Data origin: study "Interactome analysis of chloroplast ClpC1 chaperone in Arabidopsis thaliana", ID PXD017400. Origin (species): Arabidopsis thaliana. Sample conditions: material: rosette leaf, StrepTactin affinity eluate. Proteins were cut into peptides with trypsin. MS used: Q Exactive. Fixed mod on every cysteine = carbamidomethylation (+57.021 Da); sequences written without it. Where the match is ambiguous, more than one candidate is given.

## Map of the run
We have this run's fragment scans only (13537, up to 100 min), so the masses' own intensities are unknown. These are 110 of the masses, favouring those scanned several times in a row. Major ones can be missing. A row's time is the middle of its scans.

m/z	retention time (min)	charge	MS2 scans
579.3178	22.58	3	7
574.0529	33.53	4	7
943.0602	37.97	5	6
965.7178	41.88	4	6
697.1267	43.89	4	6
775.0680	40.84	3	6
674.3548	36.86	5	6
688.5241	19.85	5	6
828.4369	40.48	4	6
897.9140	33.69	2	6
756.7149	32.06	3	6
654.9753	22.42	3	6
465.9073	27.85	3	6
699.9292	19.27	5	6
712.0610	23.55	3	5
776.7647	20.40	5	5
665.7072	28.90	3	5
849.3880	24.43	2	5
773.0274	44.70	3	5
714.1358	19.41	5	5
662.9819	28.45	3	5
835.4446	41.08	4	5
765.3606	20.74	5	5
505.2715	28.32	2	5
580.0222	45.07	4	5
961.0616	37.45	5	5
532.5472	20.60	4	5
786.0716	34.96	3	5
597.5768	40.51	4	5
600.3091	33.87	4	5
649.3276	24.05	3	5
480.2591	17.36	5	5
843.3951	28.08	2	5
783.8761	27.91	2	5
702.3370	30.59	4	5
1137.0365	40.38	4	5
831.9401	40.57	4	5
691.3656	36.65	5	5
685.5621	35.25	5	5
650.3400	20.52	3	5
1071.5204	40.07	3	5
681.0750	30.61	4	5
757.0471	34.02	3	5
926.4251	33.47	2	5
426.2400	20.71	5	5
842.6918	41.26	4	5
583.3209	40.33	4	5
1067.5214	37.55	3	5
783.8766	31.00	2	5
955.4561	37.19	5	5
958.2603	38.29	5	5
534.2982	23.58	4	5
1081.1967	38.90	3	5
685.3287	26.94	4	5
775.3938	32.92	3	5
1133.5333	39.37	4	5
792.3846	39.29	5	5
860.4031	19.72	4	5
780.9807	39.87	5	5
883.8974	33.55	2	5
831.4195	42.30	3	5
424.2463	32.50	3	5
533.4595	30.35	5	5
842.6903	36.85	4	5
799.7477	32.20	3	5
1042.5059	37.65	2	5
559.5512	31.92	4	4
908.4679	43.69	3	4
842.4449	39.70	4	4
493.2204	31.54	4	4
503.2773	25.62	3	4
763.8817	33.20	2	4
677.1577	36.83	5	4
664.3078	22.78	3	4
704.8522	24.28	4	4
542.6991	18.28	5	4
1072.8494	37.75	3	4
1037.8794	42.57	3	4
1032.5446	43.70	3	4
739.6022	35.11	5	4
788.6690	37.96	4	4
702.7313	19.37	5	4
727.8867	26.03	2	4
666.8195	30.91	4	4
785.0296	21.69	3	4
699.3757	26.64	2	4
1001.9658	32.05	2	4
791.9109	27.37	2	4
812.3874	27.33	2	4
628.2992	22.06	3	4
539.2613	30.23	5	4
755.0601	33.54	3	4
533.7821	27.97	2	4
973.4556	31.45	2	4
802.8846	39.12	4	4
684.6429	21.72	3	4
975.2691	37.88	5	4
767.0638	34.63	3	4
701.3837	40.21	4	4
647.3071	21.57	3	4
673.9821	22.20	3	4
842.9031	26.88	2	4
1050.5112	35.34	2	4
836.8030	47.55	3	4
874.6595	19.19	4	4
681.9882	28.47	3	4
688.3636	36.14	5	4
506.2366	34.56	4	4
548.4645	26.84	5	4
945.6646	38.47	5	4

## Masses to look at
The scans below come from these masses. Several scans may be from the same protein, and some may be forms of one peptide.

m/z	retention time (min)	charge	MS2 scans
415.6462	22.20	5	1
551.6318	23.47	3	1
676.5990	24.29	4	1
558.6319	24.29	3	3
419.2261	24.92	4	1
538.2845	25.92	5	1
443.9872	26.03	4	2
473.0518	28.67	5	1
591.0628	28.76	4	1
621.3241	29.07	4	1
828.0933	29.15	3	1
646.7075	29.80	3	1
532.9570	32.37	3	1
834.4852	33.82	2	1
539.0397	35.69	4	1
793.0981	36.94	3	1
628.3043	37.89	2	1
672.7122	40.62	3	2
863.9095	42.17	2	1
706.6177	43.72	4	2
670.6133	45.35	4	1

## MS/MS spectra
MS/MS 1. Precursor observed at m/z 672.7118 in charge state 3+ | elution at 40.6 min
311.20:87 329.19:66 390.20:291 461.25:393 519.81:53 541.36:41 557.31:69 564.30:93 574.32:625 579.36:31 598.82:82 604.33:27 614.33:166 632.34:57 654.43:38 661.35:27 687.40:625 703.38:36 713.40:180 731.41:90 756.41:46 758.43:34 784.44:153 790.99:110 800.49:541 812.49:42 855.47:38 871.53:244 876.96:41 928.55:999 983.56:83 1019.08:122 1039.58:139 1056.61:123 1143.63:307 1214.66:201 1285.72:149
Sequence: VGTVAFGVAASQGALLLAGGEK
Assignment confidence: near certain, 99%
Protein: ATP-dependent Clp protease proteolytic subunit 6, chloroplastic (CLPP6, Q9SAA2)
Peak identities:
311.20 87 unassigned
329.19 66 internal GTVA
390.20 291 y4
461.25 393 unassigned
519.81 53 y11-H2O²⁺
541.36 41 unassigned
557.31 69 b6-H2O
564.30 93 unassigned
574.32 625 y6
579.36 31 unassigned
598.82 82 unassigned
604.33 27 unassigned
614.33 166 b7-H2O
632.34 57 b7
654.43 38 unassigned
661.35 27 unassigned
687.40 625 y7
703.38 36 unassigned
713.40 180 b8-H2O
731.41 90 b8
756.41 46 unassigned
758.43 34 unassigned
784.44 153 b9-H2O
790.99 110 unassigned
800.49 541 y8
812.49 42 unassigned
855.47 38 b10-H2O
871.53 244 y9
876.96 41 unassigned
928.55 999 y10
983.56 83 unassigned
1019.08 122 unassigned
1039.58 139 y11-NH3
1056.61 123 y11
1143.63 307 y12
1214.66 201 y13
1285.72 149 y14

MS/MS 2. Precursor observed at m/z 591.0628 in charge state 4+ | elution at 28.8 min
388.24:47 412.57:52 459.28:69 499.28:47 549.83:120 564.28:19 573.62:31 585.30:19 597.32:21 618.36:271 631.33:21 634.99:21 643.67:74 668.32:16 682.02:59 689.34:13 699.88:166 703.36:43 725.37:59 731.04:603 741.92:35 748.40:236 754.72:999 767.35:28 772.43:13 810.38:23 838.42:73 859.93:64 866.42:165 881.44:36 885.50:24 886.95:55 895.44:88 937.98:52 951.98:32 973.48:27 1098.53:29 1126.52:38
Sequence: VAFDRGGYPYHGRIEALAAAAR
Assignment confidence: near certain, 99%
Protein: Large ribosomal subunit protein uL18c (RPL18, Q9SX68)
Peak identities:
388.24 47 unassigned
412.57 52 y12³⁺
459.28 69 unassigned
499.28 47 y14³⁺
549.83 120 y11²⁺
564.28 19 unassigned
573.62 31 b15³⁺
585.30 19 unassigned
597.32 21 unassigned
618.36 271 y12²⁺
631.33 21 unassigned
634.99 21 b17³⁺
643.67 74 y18³⁺
668.32 16 unassigned
682.02 59 y19³⁺
689.34 13 unassigned
699.88 166 y13²⁺
703.36 43 b7
725.37 59 unassigned
731.04 603 y20³⁺
741.92 35 unassigned
748.40 236 y14²⁺
754.72 999 y21³⁺
767.35 28 unassigned
772.43 13 y8
810.38 23 unassigned
838.42 73 a8
859.93 64 b15²⁺
866.42 165 b8
881.44 36 unassigned
885.50 24 y9
886.95 55 y17²⁺
895.44 88 b16²⁺
937.98 52 unassigned
951.98 32 b17²⁺
973.48 27 unassigned
1098.53 29 a10
1126.52 38 b10

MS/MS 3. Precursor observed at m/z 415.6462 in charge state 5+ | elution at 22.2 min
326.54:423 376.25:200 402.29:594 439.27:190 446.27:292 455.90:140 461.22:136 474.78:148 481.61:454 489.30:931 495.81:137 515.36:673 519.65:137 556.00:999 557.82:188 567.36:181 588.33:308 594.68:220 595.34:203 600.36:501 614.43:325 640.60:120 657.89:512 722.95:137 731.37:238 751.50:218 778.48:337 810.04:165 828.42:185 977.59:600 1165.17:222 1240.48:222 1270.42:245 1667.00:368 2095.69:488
Sequence: YLNQLKLSHPEHVLVKR
Assignment confidence: near certain, 99%
Protein: Coatomer subunit epsilon-1 (At1g30630, Q9SA78)
Peak identities:
326.54 423 y8³⁺
376.25 200 y6²⁺
402.29 594 y3
439.27 190 unassigned
446.27 292 unassigned
455.90 140 unassigned
461.22 136 unassigned
474.78 148 unassigned
481.61 454 unassigned
489.30 931 y8²⁺
495.81 137 unassigned
515.36 673 y4
519.65 137 unassigned
556.00 999 unassigned
557.82 188 y9²⁺
567.36 181 unassigned
588.33 308 unassigned
594.68 220 unassigned
595.34 203 unassigned
600.36 501 unassigned
614.43 325 y5
640.60 120 unassigned
657.89 512 y11²⁺
722.95 137 unassigned
731.37 238 unassigned
751.50 218 y6
778.48 337 y13²⁺
810.04 165 unassigned
828.42 185 unassigned
977.59 600 y8
1165.17 222 unassigned
1240.48 222 unassigned
1270.42 245 unassigned
1667.00 368 y14-NH3
2095.69 488 unassigned

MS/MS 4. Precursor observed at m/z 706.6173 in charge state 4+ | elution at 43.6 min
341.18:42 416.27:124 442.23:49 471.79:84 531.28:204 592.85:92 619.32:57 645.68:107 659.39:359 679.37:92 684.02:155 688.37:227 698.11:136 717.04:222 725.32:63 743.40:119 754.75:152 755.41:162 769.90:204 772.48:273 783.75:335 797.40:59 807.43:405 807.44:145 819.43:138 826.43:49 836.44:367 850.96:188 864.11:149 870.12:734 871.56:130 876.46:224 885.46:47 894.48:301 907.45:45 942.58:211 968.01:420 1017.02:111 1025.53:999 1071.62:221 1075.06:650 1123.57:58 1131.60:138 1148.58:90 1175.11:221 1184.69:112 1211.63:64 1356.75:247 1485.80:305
Sequence: SQTSASLVDFSSKEGDIEAVLKDIAGR
Assignment confidence: near certain, 99%
Protein: Protein THYLAKOID FORMATION 1, chloroplastic (THF1, Q9SKT0)
Peak identities:
341.18 42 unassigned
416.27 124 y4
442.23 49 unassigned
471.79 84 y9²⁺
531.28 204 y5
592.85 92 y11²⁺
619.32 57 unassigned
645.68 107 y18³⁺
659.39 359 y6
679.37 92 unassigned
684.02 155 y19³⁺
688.37 227 unassigned
698.11 136 unassigned
717.04 222 y20³⁺
725.32 63 unassigned
743.40 119 y14²⁺
754.75 152 y21³⁺
755.41 162 unassigned
769.90 204 unassigned
772.48 273 y7
783.75 335 y22³⁺
797.40 59 unassigned
807.43 405 y23³⁺
807.44 145 y15²⁺
819.43 138 unassigned
826.43 49 unassigned
836.44 367 y24³⁺
850.96 188 y16²⁺
864.11 149 unassigned
870.12 734 y25³⁺
871.56 130 unassigned
876.46 224 unassigned
885.46 47 y17-H2O²⁺
894.48 301 y17²⁺
907.45 45 unassigned
942.58 211 y9
968.01 420 y18²⁺
1017.02 111 y19-NH3²⁺
1025.53 999 y19²⁺
1071.62 221 y10
1075.06 650 y20²⁺
1123.57 58 unassigned
1131.60 138 y21²⁺
1148.58 90 unassigned
1175.11 221 y22²⁺
1184.69 112 y11
1211.63 64 unassigned
1356.75 247 y13
1485.80 305 y14

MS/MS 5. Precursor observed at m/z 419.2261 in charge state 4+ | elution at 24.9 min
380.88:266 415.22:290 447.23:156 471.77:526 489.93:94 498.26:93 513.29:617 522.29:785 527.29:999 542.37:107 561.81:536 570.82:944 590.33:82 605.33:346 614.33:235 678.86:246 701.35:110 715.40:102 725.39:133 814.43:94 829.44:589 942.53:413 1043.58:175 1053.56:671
Sequence: LGEFSPTINFRGHAK
Assignment confidence: very likely, 90%
Protein: Small ribosomal subunit protein uS19c (rps19, P56808)
Peak identities:
380.88 266 y10³⁺
415.22 290 y7²⁺
447.23 156 unassigned
471.77 526 y8²⁺
489.93 94 unassigned
498.26 93 internal FRGH
513.29 617 y9-H2O²⁺
522.29 785 y9²⁺
527.29 999 unassigned
542.37 107 unassigned
561.81 536 y10-H2O²⁺
570.82 944 y10²⁺
590.33 82 unassigned
605.33 346 y11-H2O²⁺
614.33 235 y11²⁺
678.86 246 y12-H2O²⁺
701.35 110 unassigned
715.40 102 y6
725.39 133 unassigned
814.43 94 unassigned
829.44 589 y7
942.53 413 y8
1043.58 175 y9
1053.56 671 unassigned

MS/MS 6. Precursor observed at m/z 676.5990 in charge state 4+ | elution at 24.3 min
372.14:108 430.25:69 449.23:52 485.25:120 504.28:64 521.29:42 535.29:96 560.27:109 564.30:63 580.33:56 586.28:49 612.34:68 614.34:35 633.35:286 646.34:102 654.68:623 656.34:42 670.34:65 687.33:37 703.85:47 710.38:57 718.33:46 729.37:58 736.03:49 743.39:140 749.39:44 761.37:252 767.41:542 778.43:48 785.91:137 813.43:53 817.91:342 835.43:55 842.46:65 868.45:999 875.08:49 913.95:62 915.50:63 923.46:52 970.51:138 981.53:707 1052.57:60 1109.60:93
Sequence: SNKHLYVQVIDDTKM(ox)HTLASASTK
Assignment confidence: very likely, 90%
Protein: Large ribosomal subunit protein uL18c (RPL18, Q9SX68)
Peak identities:
372.14 108 unassigned
430.25 69 unassigned
449.23 52 b4-H2O
485.25 120 unassigned
504.28 64 internal LYVQ
521.29 42 unassigned
535.29 96 b9²⁺
560.27 109 unassigned
564.30 63 y6
580.33 56 unassigned
586.28 49 unassigned
612.34 68 unassigned
614.34 35 y12-CH4SO²⁺
633.35 286 unassigned
646.34 102 y12²⁺
654.68 623 unassigned
656.34 42 unassigned
670.34 65 unassigned
687.33 37 unassigned
703.85 47 y13²⁺
710.38 57 unassigned
718.33 46 unassigned
729.37 58 y14-CH4SO²⁺
736.03 49 unassigned
743.39 140 b6
749.39 44 unassigned
761.37 252 y14²⁺
767.41 542 unassigned
778.43 48 y8
785.91 137 y15-CH4SO²⁺
813.43 53 unassigned
817.91 342 y15²⁺
835.43 55 unassigned
842.46 65 b7
868.45 999 unassigned
875.08 49 unassigned
913.95 62 unassigned
915.50 63 y9
923.46 52 unassigned
970.51 138 b8
981.53 707 unassigned
1052.57 60 unassigned
1109.60 93 unassigned

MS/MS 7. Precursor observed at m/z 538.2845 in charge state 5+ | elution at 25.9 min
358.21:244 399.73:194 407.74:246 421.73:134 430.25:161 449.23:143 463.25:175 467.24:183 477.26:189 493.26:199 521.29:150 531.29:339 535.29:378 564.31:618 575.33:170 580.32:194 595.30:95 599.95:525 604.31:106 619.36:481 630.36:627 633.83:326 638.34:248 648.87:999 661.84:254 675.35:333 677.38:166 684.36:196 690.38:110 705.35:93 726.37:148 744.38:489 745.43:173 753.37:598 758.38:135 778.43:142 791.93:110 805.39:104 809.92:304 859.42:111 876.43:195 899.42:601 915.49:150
Compared with scan 6, this peptide measures about 15.98 Da lighter. Shared peaks include that scan's b9²⁺, y6, y8 and y9. Moved by the same mass, divided by the ion's charge: that scan's y12²⁺ to 638.34, y14²⁺ to 753.37, y15²⁺ to 809.92.
Sequence: SNKHLYVQVIDDTKMHTLASASTK
Assignment confidence: very likely, 90%
Protein: Large ribosomal subunit protein uL18c (RPL18, Q9SX68)
Peak identities:
358.21 244 unassigned
399.73 194 unassigned
407.74 246 unassigned
421.73 134 b7²⁺
430.25 161 unassigned
449.23 143 b4-H2O
463.25 175 unassigned
467.24 183 b4
477.26 189 unassigned
493.26 199 y5
521.29 150 unassigned
531.29 339 unassigned
535.29 378 b9²⁺
564.31 618 y6
575.33 170 unassigned
580.32 194 b5
595.30 95 unassigned
599.95 525 unassigned
604.31 106 unassigned
619.36 481 unassigned
630.36 627 unassigned
633.83 326 unassigned
638.34 248 y12²⁺
648.87 999 unassigned
661.84 254 unassigned
675.35 333 unassigned
677.38 166 y7
684.36 196 unassigned
690.38 110 unassigned
705.35 93 unassigned
726.37 148 b6-NH3
744.38 489 unassigned
745.43 173 unassigned
753.37 598 y14²⁺
758.38 135 unassigned
778.43 142 y8
791.93 110 unassigned
805.39 104 unassigned
809.92 304 y15²⁺
859.42 111 unassigned
876.43 195 unassigned
899.42 601 unassigned
915.49 150 y9

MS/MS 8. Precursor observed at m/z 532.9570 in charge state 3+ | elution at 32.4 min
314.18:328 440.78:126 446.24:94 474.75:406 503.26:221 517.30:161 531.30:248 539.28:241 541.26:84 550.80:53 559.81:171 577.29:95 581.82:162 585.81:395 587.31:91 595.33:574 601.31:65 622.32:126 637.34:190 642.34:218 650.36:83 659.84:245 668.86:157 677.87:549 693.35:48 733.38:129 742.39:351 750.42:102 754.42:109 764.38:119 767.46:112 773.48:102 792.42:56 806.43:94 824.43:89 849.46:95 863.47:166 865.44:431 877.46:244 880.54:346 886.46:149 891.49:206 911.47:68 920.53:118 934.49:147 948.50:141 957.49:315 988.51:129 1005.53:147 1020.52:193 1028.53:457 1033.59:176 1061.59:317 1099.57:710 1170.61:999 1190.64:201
Sequence: IEALAAAAREHGLQF
Assignment confidence: near certain, 99%
Protein: Large ribosomal subunit protein uL18c (RPL18, Q9SX68)
Peak identities:
314.18 328 b3
440.78 126 unassigned
446.24 94 y4-H2O
474.75 406 unassigned
503.26 221 unassigned
517.30 161 unassigned
531.30 248 unassigned
539.28 241 unassigned
541.26 84 unassigned
550.80 53 unassigned
559.81 171 unassigned
577.29 95 y11-NH3²⁺
581.82 162 unassigned
585.81 395 y11²⁺
587.31 91 b12-NH3²⁺
595.33 574 unassigned
601.31 65 y5
622.32 126 unassigned
637.34 190 unassigned
642.34 218 y12²⁺
650.36 83 unassigned
659.84 245 unassigned
668.86 157 y13-H2O²⁺
677.87 549 y13²⁺
693.35 48 unassigned
733.38 129 y14-H2O²⁺
742.39 351 y14²⁺
750.42 102 unassigned
754.42 109 unassigned
764.38 119 unassigned
767.46 112 unassigned
773.48 102 unassigned
792.42 56 unassigned
806.43 94 unassigned
824.43 89 unassigned
849.46 95 unassigned
863.47 166 unassigned
865.44 431 unassigned
877.46 244 unassigned
880.54 346 unassigned
886.46 149 y7
891.49 206 unassigned
911.47 68 unassigned
920.53 118 unassigned
934.49 147 unassigned
948.50 141 unassigned
957.49 315 y8
988.51 129 unassigned
1005.53 147 unassigned
1020.52 193 unassigned
1028.53 457 y9
1033.59 176 unassigned
1061.59 317 unassigned
1099.57 710 y10
1170.61 999 y11
1190.64 201 b12

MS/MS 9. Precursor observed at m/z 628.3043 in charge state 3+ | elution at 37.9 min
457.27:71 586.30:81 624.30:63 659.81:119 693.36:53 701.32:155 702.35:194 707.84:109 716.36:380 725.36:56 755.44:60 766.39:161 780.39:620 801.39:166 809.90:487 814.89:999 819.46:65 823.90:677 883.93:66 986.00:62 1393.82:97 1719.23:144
Sequence: RAASAEDNFERALQSFA
Assignment confidence: very likely, 90%
Protein: Coatomer subunit epsilon-1 (At1g30630, Q9SA78)
Peak identities:
457.27 71 unassigned
586.30 81 b6
624.30 63 b11²⁺
659.81 119 b12²⁺
693.36 53 unassigned
701.32 155 b7
702.35 194 unassigned
707.84 109 b13-NH3²⁺
716.36 380 b13²⁺
725.36 56 unassigned
755.44 60 unassigned
766.39 161 unassigned
780.39 620 b14²⁺
801.39 166 unassigned
809.90 487 unassigned
814.89 999 b15-H2O²⁺
819.46 65 unassigned
823.90 677 b15²⁺
883.93 66 unassigned
986.00 62 unassigned
1393.82 97 unassigned
1719.23 144 unassigned

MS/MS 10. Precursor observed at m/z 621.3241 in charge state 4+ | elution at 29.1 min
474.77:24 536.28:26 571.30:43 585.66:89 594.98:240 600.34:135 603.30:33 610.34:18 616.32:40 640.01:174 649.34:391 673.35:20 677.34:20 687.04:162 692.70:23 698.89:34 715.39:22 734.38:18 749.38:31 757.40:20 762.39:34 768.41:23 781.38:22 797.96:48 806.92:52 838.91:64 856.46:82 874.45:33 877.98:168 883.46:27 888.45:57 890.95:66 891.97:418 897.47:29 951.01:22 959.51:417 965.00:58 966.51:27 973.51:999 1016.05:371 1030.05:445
Sequence: AVVHEHREELQRLNAYIQGGY
Assignment confidence: likely, 80%
Protein: CBS domain-containing protein CBSX3, mitochondrial (CBSX3, Q9LEV3), if the peptide is right
Peak identities:
474.77 24 unassigned
536.28 26 b5
571.30 43 b14³⁺
585.66 89 unassigned
594.98 240 b15³⁺
600.34 135 unassigned
603.30 33 unassigned
610.34 18 unassigned
616.32 40 unassigned
640.01 174 unassigned
649.34 391 b16³⁺
673.35 20 b6
677.34 20 unassigned
687.04 162 b17³⁺
692.70 23 unassigned
698.89 34 unassigned
715.39 22 unassigned
734.38 18 b12-NH3²⁺
749.38 31 unassigned
757.40 20 unassigned
762.39 34 unassigned
768.41 23 unassigned
781.38 22 unassigned
797.96 48 unassigned
806.92 52 unassigned
838.91 64 unassigned
856.46 82 b14²⁺
874.45 33 unassigned
877.98 168 unassigned
883.46 27 b15-NH3²⁺
888.45 57 unassigned
890.95 66 unassigned
891.97 418 b15²⁺
897.47 29 unassigned
951.01 22 unassigned
959.51 417 unassigned
965.00 58 b16-NH3²⁺
966.51 27 unassigned
973.51 999 b16²⁺
1016.05 371 unassigned
1030.05 445 b17²⁺

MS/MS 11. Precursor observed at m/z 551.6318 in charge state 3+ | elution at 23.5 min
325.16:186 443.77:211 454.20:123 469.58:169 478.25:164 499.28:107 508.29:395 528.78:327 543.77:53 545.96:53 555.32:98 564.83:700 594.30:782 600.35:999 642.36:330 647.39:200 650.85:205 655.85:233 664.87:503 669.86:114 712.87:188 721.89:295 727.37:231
Sequence: (pyro)-QVNEAIEARQKIDR
Assignment confidence: very likely, 90%
Protein: ATP-dependent Clp protease proteolytic subunit 6, chloroplastic (CLPP6, Q9SAA2)
Peak identities:
325.16 186 unassigned
443.77 211 y7²⁺
454.20 123 b4
469.58 169 unassigned
478.25 164 unassigned
499.28 107 y8-H2O²⁺
508.29 395 y8²⁺
528.78 327 unassigned
543.77 53 unassigned
545.96 53 precursor-NH3³⁺
555.32 98 unassigned
564.83 700 y9²⁺
594.30 782 unassigned
600.35 999 y10²⁺
642.36 330 y5-NH3
647.39 200 unassigned
650.85 205 unassigned
655.85 233 unassigned
664.87 503 y11²⁺
669.86 114 unassigned
712.87 188 unassigned
721.89 295 y12²⁺
727.37 231 unassigned

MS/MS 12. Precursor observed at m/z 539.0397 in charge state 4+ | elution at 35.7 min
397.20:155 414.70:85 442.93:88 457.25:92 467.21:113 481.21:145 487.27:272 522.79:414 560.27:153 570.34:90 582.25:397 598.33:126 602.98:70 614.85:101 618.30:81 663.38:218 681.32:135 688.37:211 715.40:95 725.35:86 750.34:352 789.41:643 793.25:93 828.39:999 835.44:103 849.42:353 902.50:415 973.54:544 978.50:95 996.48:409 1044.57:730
Sequence: FVTHIDDPAIAALTKYYSK
Assignment confidence: near certain, 99%
Protein: Methyltransferase type 11 domain-containing protein (At4g29590, A0A178UTX2)
Peak identities:
397.20 155 y3
414.70 85 b7²⁺
442.93 88 unassigned
457.25 92 unassigned
467.21 113 unassigned
481.21 145 unassigned
487.27 272 y8²⁺
522.79 414 y9²⁺
560.27 153 y4
570.34 90 unassigned
582.25 397 unassigned
598.33 126 unassigned
602.98 70 unassigned
614.85 101 y11²⁺
618.30 81 unassigned
663.38 218 y12²⁺
681.32 135 unassigned
688.37 211 y5
715.40 95 unassigned
725.35 86 unassigned
750.34 352 unassigned
789.41 643 y6
793.25 93 unassigned
828.39 999 b7
835.44 103 unassigned
849.42 353 unassigned
902.50 415 y7
973.54 544 y8
978.50 95 unassigned
996.48 409 b9
1044.57 730 y9

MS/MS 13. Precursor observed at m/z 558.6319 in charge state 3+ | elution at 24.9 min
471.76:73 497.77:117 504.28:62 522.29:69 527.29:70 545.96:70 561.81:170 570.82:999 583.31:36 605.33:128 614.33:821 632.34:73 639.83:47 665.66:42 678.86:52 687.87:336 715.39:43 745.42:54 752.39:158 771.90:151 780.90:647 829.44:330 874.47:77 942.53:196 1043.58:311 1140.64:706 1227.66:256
The same neutral mass as scan 5, in a different charge state and at about the same time. Shared peaks include scan 5's y6, y7, y8, y8²⁺, y9, y9²⁺, y10²⁺ and y11²⁺.
Sequence: LGEFSPTINFRGHAK
Assignment confidence: near certain, 99%
Protein: Small ribosomal subunit protein uS19c (rps19, P56808)
Peak identities:
471.76 73 y8²⁺
497.77 117 unassigned
504.28 62 unassigned
522.29 69 y9²⁺
527.29 70 unassigned
545.96 70 unassigned
561.81 170 y10-H2O²⁺
570.82 999 y10²⁺
583.31 36 unassigned
605.33 128 y11-H2O²⁺
614.33 821 y11²⁺
632.34 73 unassigned
639.83 47 unassigned
665.66 42 unassigned
678.86 52 y12-H2O²⁺
687.87 336 y12²⁺
715.39 43 y6
745.42 54 unassigned
752.39 158 y13²⁺
771.90 151 y14-H2O²⁺
780.90 647 y14²⁺
829.44 330 y7
874.47 77 unassigned
942.53 196 y8
1043.58 311 y9
1140.64 706 y10
1227.66 256 y11

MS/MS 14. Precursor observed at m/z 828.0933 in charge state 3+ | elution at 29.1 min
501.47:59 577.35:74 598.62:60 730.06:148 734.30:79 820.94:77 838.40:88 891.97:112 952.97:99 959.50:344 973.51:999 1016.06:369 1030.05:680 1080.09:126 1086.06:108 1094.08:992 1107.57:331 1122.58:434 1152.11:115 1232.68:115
Sequence: AVVHEHREELQRLNAYIQGGY
Assignment confidence: very likely, 90%
Protein: CBS domain-containing protein CBSX3, mitochondrial (CBSX3, Q9LEV3)
Peak identities:
501.47 59 unassigned
577.35 74 unassigned
598.62 60 unassigned
730.06 148 unassigned
734.30 79 unassigned
820.94 77 unassigned
838.40 88 unassigned
891.97 112 b15²⁺
952.97 99 unassigned
959.50 344 unassigned
973.51 999 b16²⁺
1016.06 369 unassigned
1030.05 680 b17²⁺
1080.09 126 unassigned
1086.06 108 unassigned
1094.08 992 b18²⁺
1107.57 331 unassigned
1122.58 434 b19²⁺
1152.11 115 unassigned
1232.68 115 unassigned

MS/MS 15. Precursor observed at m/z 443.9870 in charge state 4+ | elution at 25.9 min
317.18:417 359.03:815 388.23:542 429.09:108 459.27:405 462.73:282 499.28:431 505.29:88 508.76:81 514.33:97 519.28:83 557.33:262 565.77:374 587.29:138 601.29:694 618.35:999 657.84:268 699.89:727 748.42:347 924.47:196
Relative to scan 2, the neutral mass is about 588.30 Da lighter. The peaks in common include that scan's y12²⁺, y13²⁺, y14²⁺ and y14³⁺. Shifted by that mass, divided by the ion's charge: that scan's b15²⁺ to 565.77 (b10²⁺ here), b16²⁺ to 601.29 (b11²⁺ here), b17²⁺ to 657.84 (b12²⁺ here).
Sequence: GGYPYHGRIEALAAAAR
Assignment confidence: very likely, 90%
Protein: Large ribosomal subunit protein uL18c (RPL18, Q9SX68)
Peak identities:
317.18 417 unassigned
359.03 815 unassigned
388.23 542 y4
429.09 108 unassigned
459.27 405 y5
462.73 282 unassigned
499.28 431 y14³⁺
505.29 88 unassigned
508.76 81 unassigned
514.33 97 unassigned
519.28 83 unassigned
557.33 262 unassigned
565.77 374 b10²⁺
587.29 138 unassigned
601.29 694 b11²⁺
618.35 999 y12²⁺
657.84 268 b12²⁺
699.89 727 y13²⁺
748.42 347 y14²⁺
924.47 196 unassigned

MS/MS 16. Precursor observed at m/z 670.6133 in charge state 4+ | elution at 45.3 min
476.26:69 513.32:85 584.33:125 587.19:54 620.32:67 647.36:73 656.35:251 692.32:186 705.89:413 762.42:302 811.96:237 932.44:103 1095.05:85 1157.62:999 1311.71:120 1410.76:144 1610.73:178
Sequence: LRKDPLESIDSGVLVSEKFAEIFS
Assignment confidence: very likely, 90%
Protein: Magnesium-chelatase subunit ChlI-1, chloroplastic (CHLI1, P16127)
Peak identities:
476.26 69 unassigned
513.32 85 b4
584.33 125 b10²⁺
587.19 54 unassigned
620.32 67 unassigned
647.36 73 unassigned
656.35 251 b12²⁺
692.32 186 unassigned
705.89 413 b13²⁺
762.42 302 b14²⁺
811.96 237 b15²⁺
932.44 103 unassigned
1095.05 85 unassigned
1157.62 999 b21²⁺
1311.71 120 unassigned
1410.76 144 b13
1610.73 178 unassigned

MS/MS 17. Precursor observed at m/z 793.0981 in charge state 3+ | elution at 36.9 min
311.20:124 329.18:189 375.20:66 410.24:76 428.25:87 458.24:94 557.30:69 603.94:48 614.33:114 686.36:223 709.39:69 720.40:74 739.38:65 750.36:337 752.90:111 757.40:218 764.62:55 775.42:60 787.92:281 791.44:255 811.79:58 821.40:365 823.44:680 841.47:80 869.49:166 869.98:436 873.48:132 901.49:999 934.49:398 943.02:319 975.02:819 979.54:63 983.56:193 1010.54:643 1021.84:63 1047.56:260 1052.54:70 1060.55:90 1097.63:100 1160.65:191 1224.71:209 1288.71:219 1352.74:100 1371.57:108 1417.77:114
Sequence: VGTVAFGVAASQGALLLAGGEKGM(ox)R as its M+1 isotope
Assignment confidence: near certain, 99%
Protein: ATP-dependent Clp protease proteolytic subunit 6, chloroplastic (CLPP6, Q9SAA2)
Peak identities:
311.20 124 unassigned
329.18 189 unassigned
375.20 66 internal VAFG
410.24 76 b5-H2O
428.25 87 b5
458.24 94 unassigned
557.30 69 b6-H2O
603.94 48 unassigned
614.33 114 b7-H2O
686.36 223 y7-CH4SO
709.39 69 unassigned
720.40 74 unassigned
739.38 65 unassigned
750.36 337 y7
752.90 111 unassigned
757.40 218 y8-CH4SO
764.62 55 unassigned
775.42 60 unassigned
787.92 281 y16²⁺
791.44 255 y17-CH4SO²⁺
811.79 58 unassigned
821.40 365 y8
823.44 680 y17²⁺
841.47 80 unassigned
869.49 166 y19-CH4SO²⁺
869.98 436 unassigned
873.48 132 b10
901.49 999 y19²⁺
934.49 398 y9
943.02 319 y20-CH4SO²⁺
975.02 819 y20²⁺
979.54 63 unassigned
983.56 193 y10-CH4SO
1010.54 643 y21²⁺
1021.84 63 unassigned
1047.56 260 y10
1052.54 70 unassigned
1060.55 90 unassigned
1097.63 100 unassigned
1160.65 191 y11
1224.71 209 y13-CH4SO
1288.71 219 y13
1352.74 100 unassigned
1371.57 108 unassigned
1417.77 114 unassigned

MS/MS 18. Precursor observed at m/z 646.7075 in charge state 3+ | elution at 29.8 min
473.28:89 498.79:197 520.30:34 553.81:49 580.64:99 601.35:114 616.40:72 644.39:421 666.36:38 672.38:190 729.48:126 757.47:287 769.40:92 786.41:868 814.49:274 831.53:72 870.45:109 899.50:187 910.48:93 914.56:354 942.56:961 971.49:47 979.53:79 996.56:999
Sequence: NRIIFIGQPINAQVAQR
Assignment confidence: near certain, 99%
Protein: ATP-dependent Clp protease proteolytic subunit 6, chloroplastic (CLPP6, Q9SAA2)
Peak identities:
473.28 89 y4
498.79 197 y9²⁺
520.30 34 b9²⁺
553.81 49 unassigned
580.64 99 unassigned
601.35 114 y5
616.40 72 unassigned
644.39 421 b5
666.36 38 unassigned
672.38 190 y6
729.48 126 a6
757.47 287 b6
769.40 92 y7-NH3
786.41 868 y7
814.49 274 b7
831.53 72 unassigned
870.45 109 unassigned
899.50 187 y8
910.48 93 unassigned
914.56 354 a8
942.56 961 b8
971.49 47 unassigned
979.53 79 y9-NH3
996.56 999 y9

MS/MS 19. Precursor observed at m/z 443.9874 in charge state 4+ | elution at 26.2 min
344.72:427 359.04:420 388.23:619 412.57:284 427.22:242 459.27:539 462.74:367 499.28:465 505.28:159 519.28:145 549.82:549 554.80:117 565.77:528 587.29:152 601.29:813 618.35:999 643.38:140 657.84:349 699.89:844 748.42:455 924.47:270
The same precursor as scan 15 and at about the same time. The peaks in common include that scan's b11²⁺, b12²⁺, y4, y5, y12²⁺, y13²⁺, y14²⁺ and y14³⁺.
Sequence: GGYPYHGRIEALAAAAR
Assignment confidence: near certain, 99%
Protein: Large ribosomal subunit protein uL18c (RPL18, Q9SX68)
Peak identities:
344.72 427 unassigned
359.04 420 unassigned
388.23 619 y4
412.57 284 y12³⁺
427.22 242 unassigned
459.27 539 y5
462.74 367 unassigned
499.28 465 y14³⁺
505.28 159 unassigned
519.28 145 unassigned
549.82 549 y11²⁺
554.80 117 unassigned
565.77 528 b10²⁺
587.29 152 unassigned
601.29 813 b11²⁺
618.35 999 y12²⁺
643.38 140 y7
657.84 349 b12²⁺
699.89 844 y13²⁺
748.42 455 y14²⁺
924.47 270 unassigned

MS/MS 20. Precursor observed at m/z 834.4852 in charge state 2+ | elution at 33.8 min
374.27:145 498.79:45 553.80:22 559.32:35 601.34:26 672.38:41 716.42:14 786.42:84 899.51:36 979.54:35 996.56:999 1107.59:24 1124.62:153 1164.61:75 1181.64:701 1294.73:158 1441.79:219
Relative to scan 18, the neutral mass is about 270.14 Da lighter. The peaks in common include scan 18's y5, y6, y7, y8, y9 and y9²⁺.
Sequence: IIFIGQPINAQVAQR
Assignment confidence: near certain, 99%
Protein: ATP-dependent Clp protease proteolytic subunit 6, chloroplastic (CLPP6, Q9SAA2)
Peak identities:
374.27 145 unassigned
498.79 45 y9²⁺
553.80 22 unassigned
559.32 35 unassigned
601.34 26 y5
672.38 41 y6
716.42 14 unassigned
786.42 84 y7
899.51 36 y8
979.54 35 y9-NH3
996.56 999 y9
1107.59 24 y10-NH3
1124.62 153 y10
1164.61 75 y11-NH3
1181.64 701 y11
1294.73 158 y12
1441.79 219 y13

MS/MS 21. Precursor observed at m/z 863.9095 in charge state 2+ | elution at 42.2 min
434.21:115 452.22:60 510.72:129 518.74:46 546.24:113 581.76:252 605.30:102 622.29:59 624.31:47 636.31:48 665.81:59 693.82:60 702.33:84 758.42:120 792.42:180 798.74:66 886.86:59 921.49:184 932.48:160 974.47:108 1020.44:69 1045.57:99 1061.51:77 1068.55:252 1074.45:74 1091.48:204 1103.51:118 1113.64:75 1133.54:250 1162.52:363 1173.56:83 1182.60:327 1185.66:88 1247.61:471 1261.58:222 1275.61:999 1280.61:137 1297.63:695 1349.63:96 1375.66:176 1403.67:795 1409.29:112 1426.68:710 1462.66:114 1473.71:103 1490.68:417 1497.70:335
Sequence: AASAEDNFERALQSFA
Assignment confidence: near certain, 99%
Protein: Coatomer subunit epsilon-1 (At1g30630, Q9SA78)
Peak identities:
434.21 115 y4-H2O
452.22 60 y4
510.72 129 unassigned
518.74 46 unassigned
546.24 113 b10²⁺
581.76 252 b11²⁺
605.30 102 unassigned
622.29 59 unassigned
624.31 47 unassigned
636.31 48 unassigned
665.81 59 unassigned
693.82 60 b13-NH3²⁺
702.33 84 b13²⁺
758.42 120 unassigned
792.42 180 y7
798.74 66 unassigned
886.86 59 unassigned
921.49 184 y8
932.48 160 unassigned
974.47 108 unassigned
1020.44 69 unassigned
1045.57 99 unassigned
1061.51 77 unassigned
1068.55 252 y9
1074.45 74 b10-NH3
1091.48 204 b10
1103.51 118 unassigned
1113.64 75 unassigned
1133.54 250 unassigned
1162.52 363 b11
1173.56 83 unassigned
1182.60 327 y10
1185.66 88 unassigned
1247.61 471 a12
1261.58 222 unassigned
1275.61 999 b12
1280.61 137 y11-NH3
1297.63 695 y11
1349.63 96 unassigned
1375.66 176 a13
1403.67 795 b13
1409.29 112 unassigned
1426.68 710 y12
1462.66 114 unassigned
1473.71 103 unassigned
1490.68 417 b14
1497.70 335 y13

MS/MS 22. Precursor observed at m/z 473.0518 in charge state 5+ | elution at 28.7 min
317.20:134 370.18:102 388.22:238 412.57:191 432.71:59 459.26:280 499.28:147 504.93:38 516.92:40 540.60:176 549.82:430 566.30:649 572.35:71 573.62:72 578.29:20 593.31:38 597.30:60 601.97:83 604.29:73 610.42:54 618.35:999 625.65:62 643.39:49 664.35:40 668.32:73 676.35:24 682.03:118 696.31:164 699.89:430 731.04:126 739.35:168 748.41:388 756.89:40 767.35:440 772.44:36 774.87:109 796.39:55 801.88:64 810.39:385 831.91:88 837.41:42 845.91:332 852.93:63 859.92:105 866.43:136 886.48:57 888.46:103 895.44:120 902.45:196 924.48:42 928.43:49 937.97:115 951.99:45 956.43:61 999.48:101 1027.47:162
Same neutral mass as scan 2, at another charge and at about the same time. Recurring here: scan 2's y11²⁺, y12²⁺, y12³⁺, y13²⁺, y14²⁺, y14³⁺, y19³⁺ and y20³⁺.
Sequence: VAFDRGGYPYHGRIEALAAAAR
Assignment confidence: near certain, 99%
Protein: Large ribosomal subunit protein uL18c (RPL18, Q9SX68)
Peak identities:
317.20 134 unassigned
370.18 102 unassigned
388.22 238 y4
412.57 191 y12³⁺
432.71 59 unassigned
459.26 280 y5
499.28 147 y14³⁺
504.93 38 unassigned
516.92 40 unassigned
540.60 176 unassigned
549.82 430 y11²⁺
566.30 649 unassigned
572.35 71 y6
573.62 72 b15³⁺
578.29 20 unassigned
593.31 38 unassigned
597.30 60 b16³⁺
601.97 83 unassigned
604.29 73 unassigned
610.42 54 unassigned
618.35 999 y12²⁺
625.65 62 unassigned
643.39 49 y7
664.35 40 unassigned
668.32 73 unassigned
676.35 24 unassigned
682.03 118 y19³⁺
696.31 164 unassigned
699.89 430 y13²⁺
731.04 126 y20³⁺
739.35 168 unassigned
748.41 388 y14²⁺
756.89 40 unassigned
767.35 440 unassigned
772.44 36 y8
774.87 109 unassigned
796.39 55 unassigned
801.88 64 unassigned
810.39 385 unassigned
831.91 88 unassigned
837.41 42 unassigned
845.91 332 unassigned
852.93 63 unassigned
859.92 105 b15²⁺
866.43 136 b8
886.48 57 unassigned
888.46 103 unassigned
895.44 120 b16²⁺
902.45 196 unassigned
924.48 42 unassigned
928.43 49 unassigned
937.97 115 unassigned
951.99 45 b17²⁺
956.43 61 unassigned
999.48 101 unassigned
1027.47 162 unassigned

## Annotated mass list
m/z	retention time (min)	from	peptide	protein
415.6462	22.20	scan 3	YLNQLKLSHPEHVLVKR	At1g30630
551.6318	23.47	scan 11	(pyro)-QVNEAIEARQKIDR	CLPP6
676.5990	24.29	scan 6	SNKHLYVQVIDDTKM(ox)HTLASASTK	RPL18
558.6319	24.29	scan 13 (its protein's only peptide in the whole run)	LGEFSPTINFRGHAK	rps19 (rests on one peptide)
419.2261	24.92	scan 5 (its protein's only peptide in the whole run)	LGEFSPTINFRGHAK	rps19 (rests on one peptide)
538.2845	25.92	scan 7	SNKHLYVQVIDDTKMHTLASASTK	RPL18
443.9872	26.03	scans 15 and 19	GGYPYHGRIEALAAAAR	RPL18
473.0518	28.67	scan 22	VAFDRGGYPYHGRIEALAAAAR	RPL18
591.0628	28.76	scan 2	VAFDRGGYPYHGRIEALAAAAR	RPL18
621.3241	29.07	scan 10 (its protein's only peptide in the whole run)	AVVHEHREELQRLNAYIQGGY (uncertain)	CBSX3, if the peptide is right (rests on one peptide)
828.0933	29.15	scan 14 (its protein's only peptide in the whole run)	AVVHEHREELQRLNAYIQGGY	CBSX3 (rests on one peptide)
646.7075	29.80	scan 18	NRIIFIGQPINAQVAQR	CLPP6
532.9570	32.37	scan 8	IEALAAAAREHGLQF	RPL18
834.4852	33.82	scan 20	IIFIGQPINAQVAQR	CLPP6
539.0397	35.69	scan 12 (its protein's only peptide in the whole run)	FVTHIDDPAIAALTKYYSK	Methyltransferase type 11 domain-containing protein (A0A178UTX2) (rests on one peptide)
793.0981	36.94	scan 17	VGTVAFGVAASQGALLLAGGEKGM(ox)R as its M+1 isotope	CLPP6
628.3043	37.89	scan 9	RAASAEDNFERALQSFA	At1g30630
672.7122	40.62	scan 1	VGTVAFGVAASQGALLLAGGEK	CLPP6
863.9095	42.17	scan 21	AASAEDNFERALQSFA	At1g30630
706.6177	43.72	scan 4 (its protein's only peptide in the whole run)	SQTSASLVDFSSKEGDIEAVLKDIAGR	THF1 (rests on one peptide)
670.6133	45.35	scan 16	LRKDPLESIDSGVLVSEKFAEIFS	CHLI1

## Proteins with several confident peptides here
- Scans 1, 11, 17, 18 and 20: 5 peptides of ATP-dependent Clp protease proteolytic subunit 6, chloroplastic (CLPP6, Q9SAA2). These scans cover residues 104-120, 165-189 and 216-229 of its 271 residues.
- Scans 2, 6, 7, 8, 15, 19 and 22: 4 peptides of Large ribosomal subunit protein uL18c (RPL18, Q9SX68). These scans cover residues 82-105 and 143-170 of its 170 residues.
- Scans 3, 9 and 21: 3 peptides of Coatomer subunit epsilon-1 (At1g30630, Q9SA78). These scans cover residues 260-292 of its 292 residues.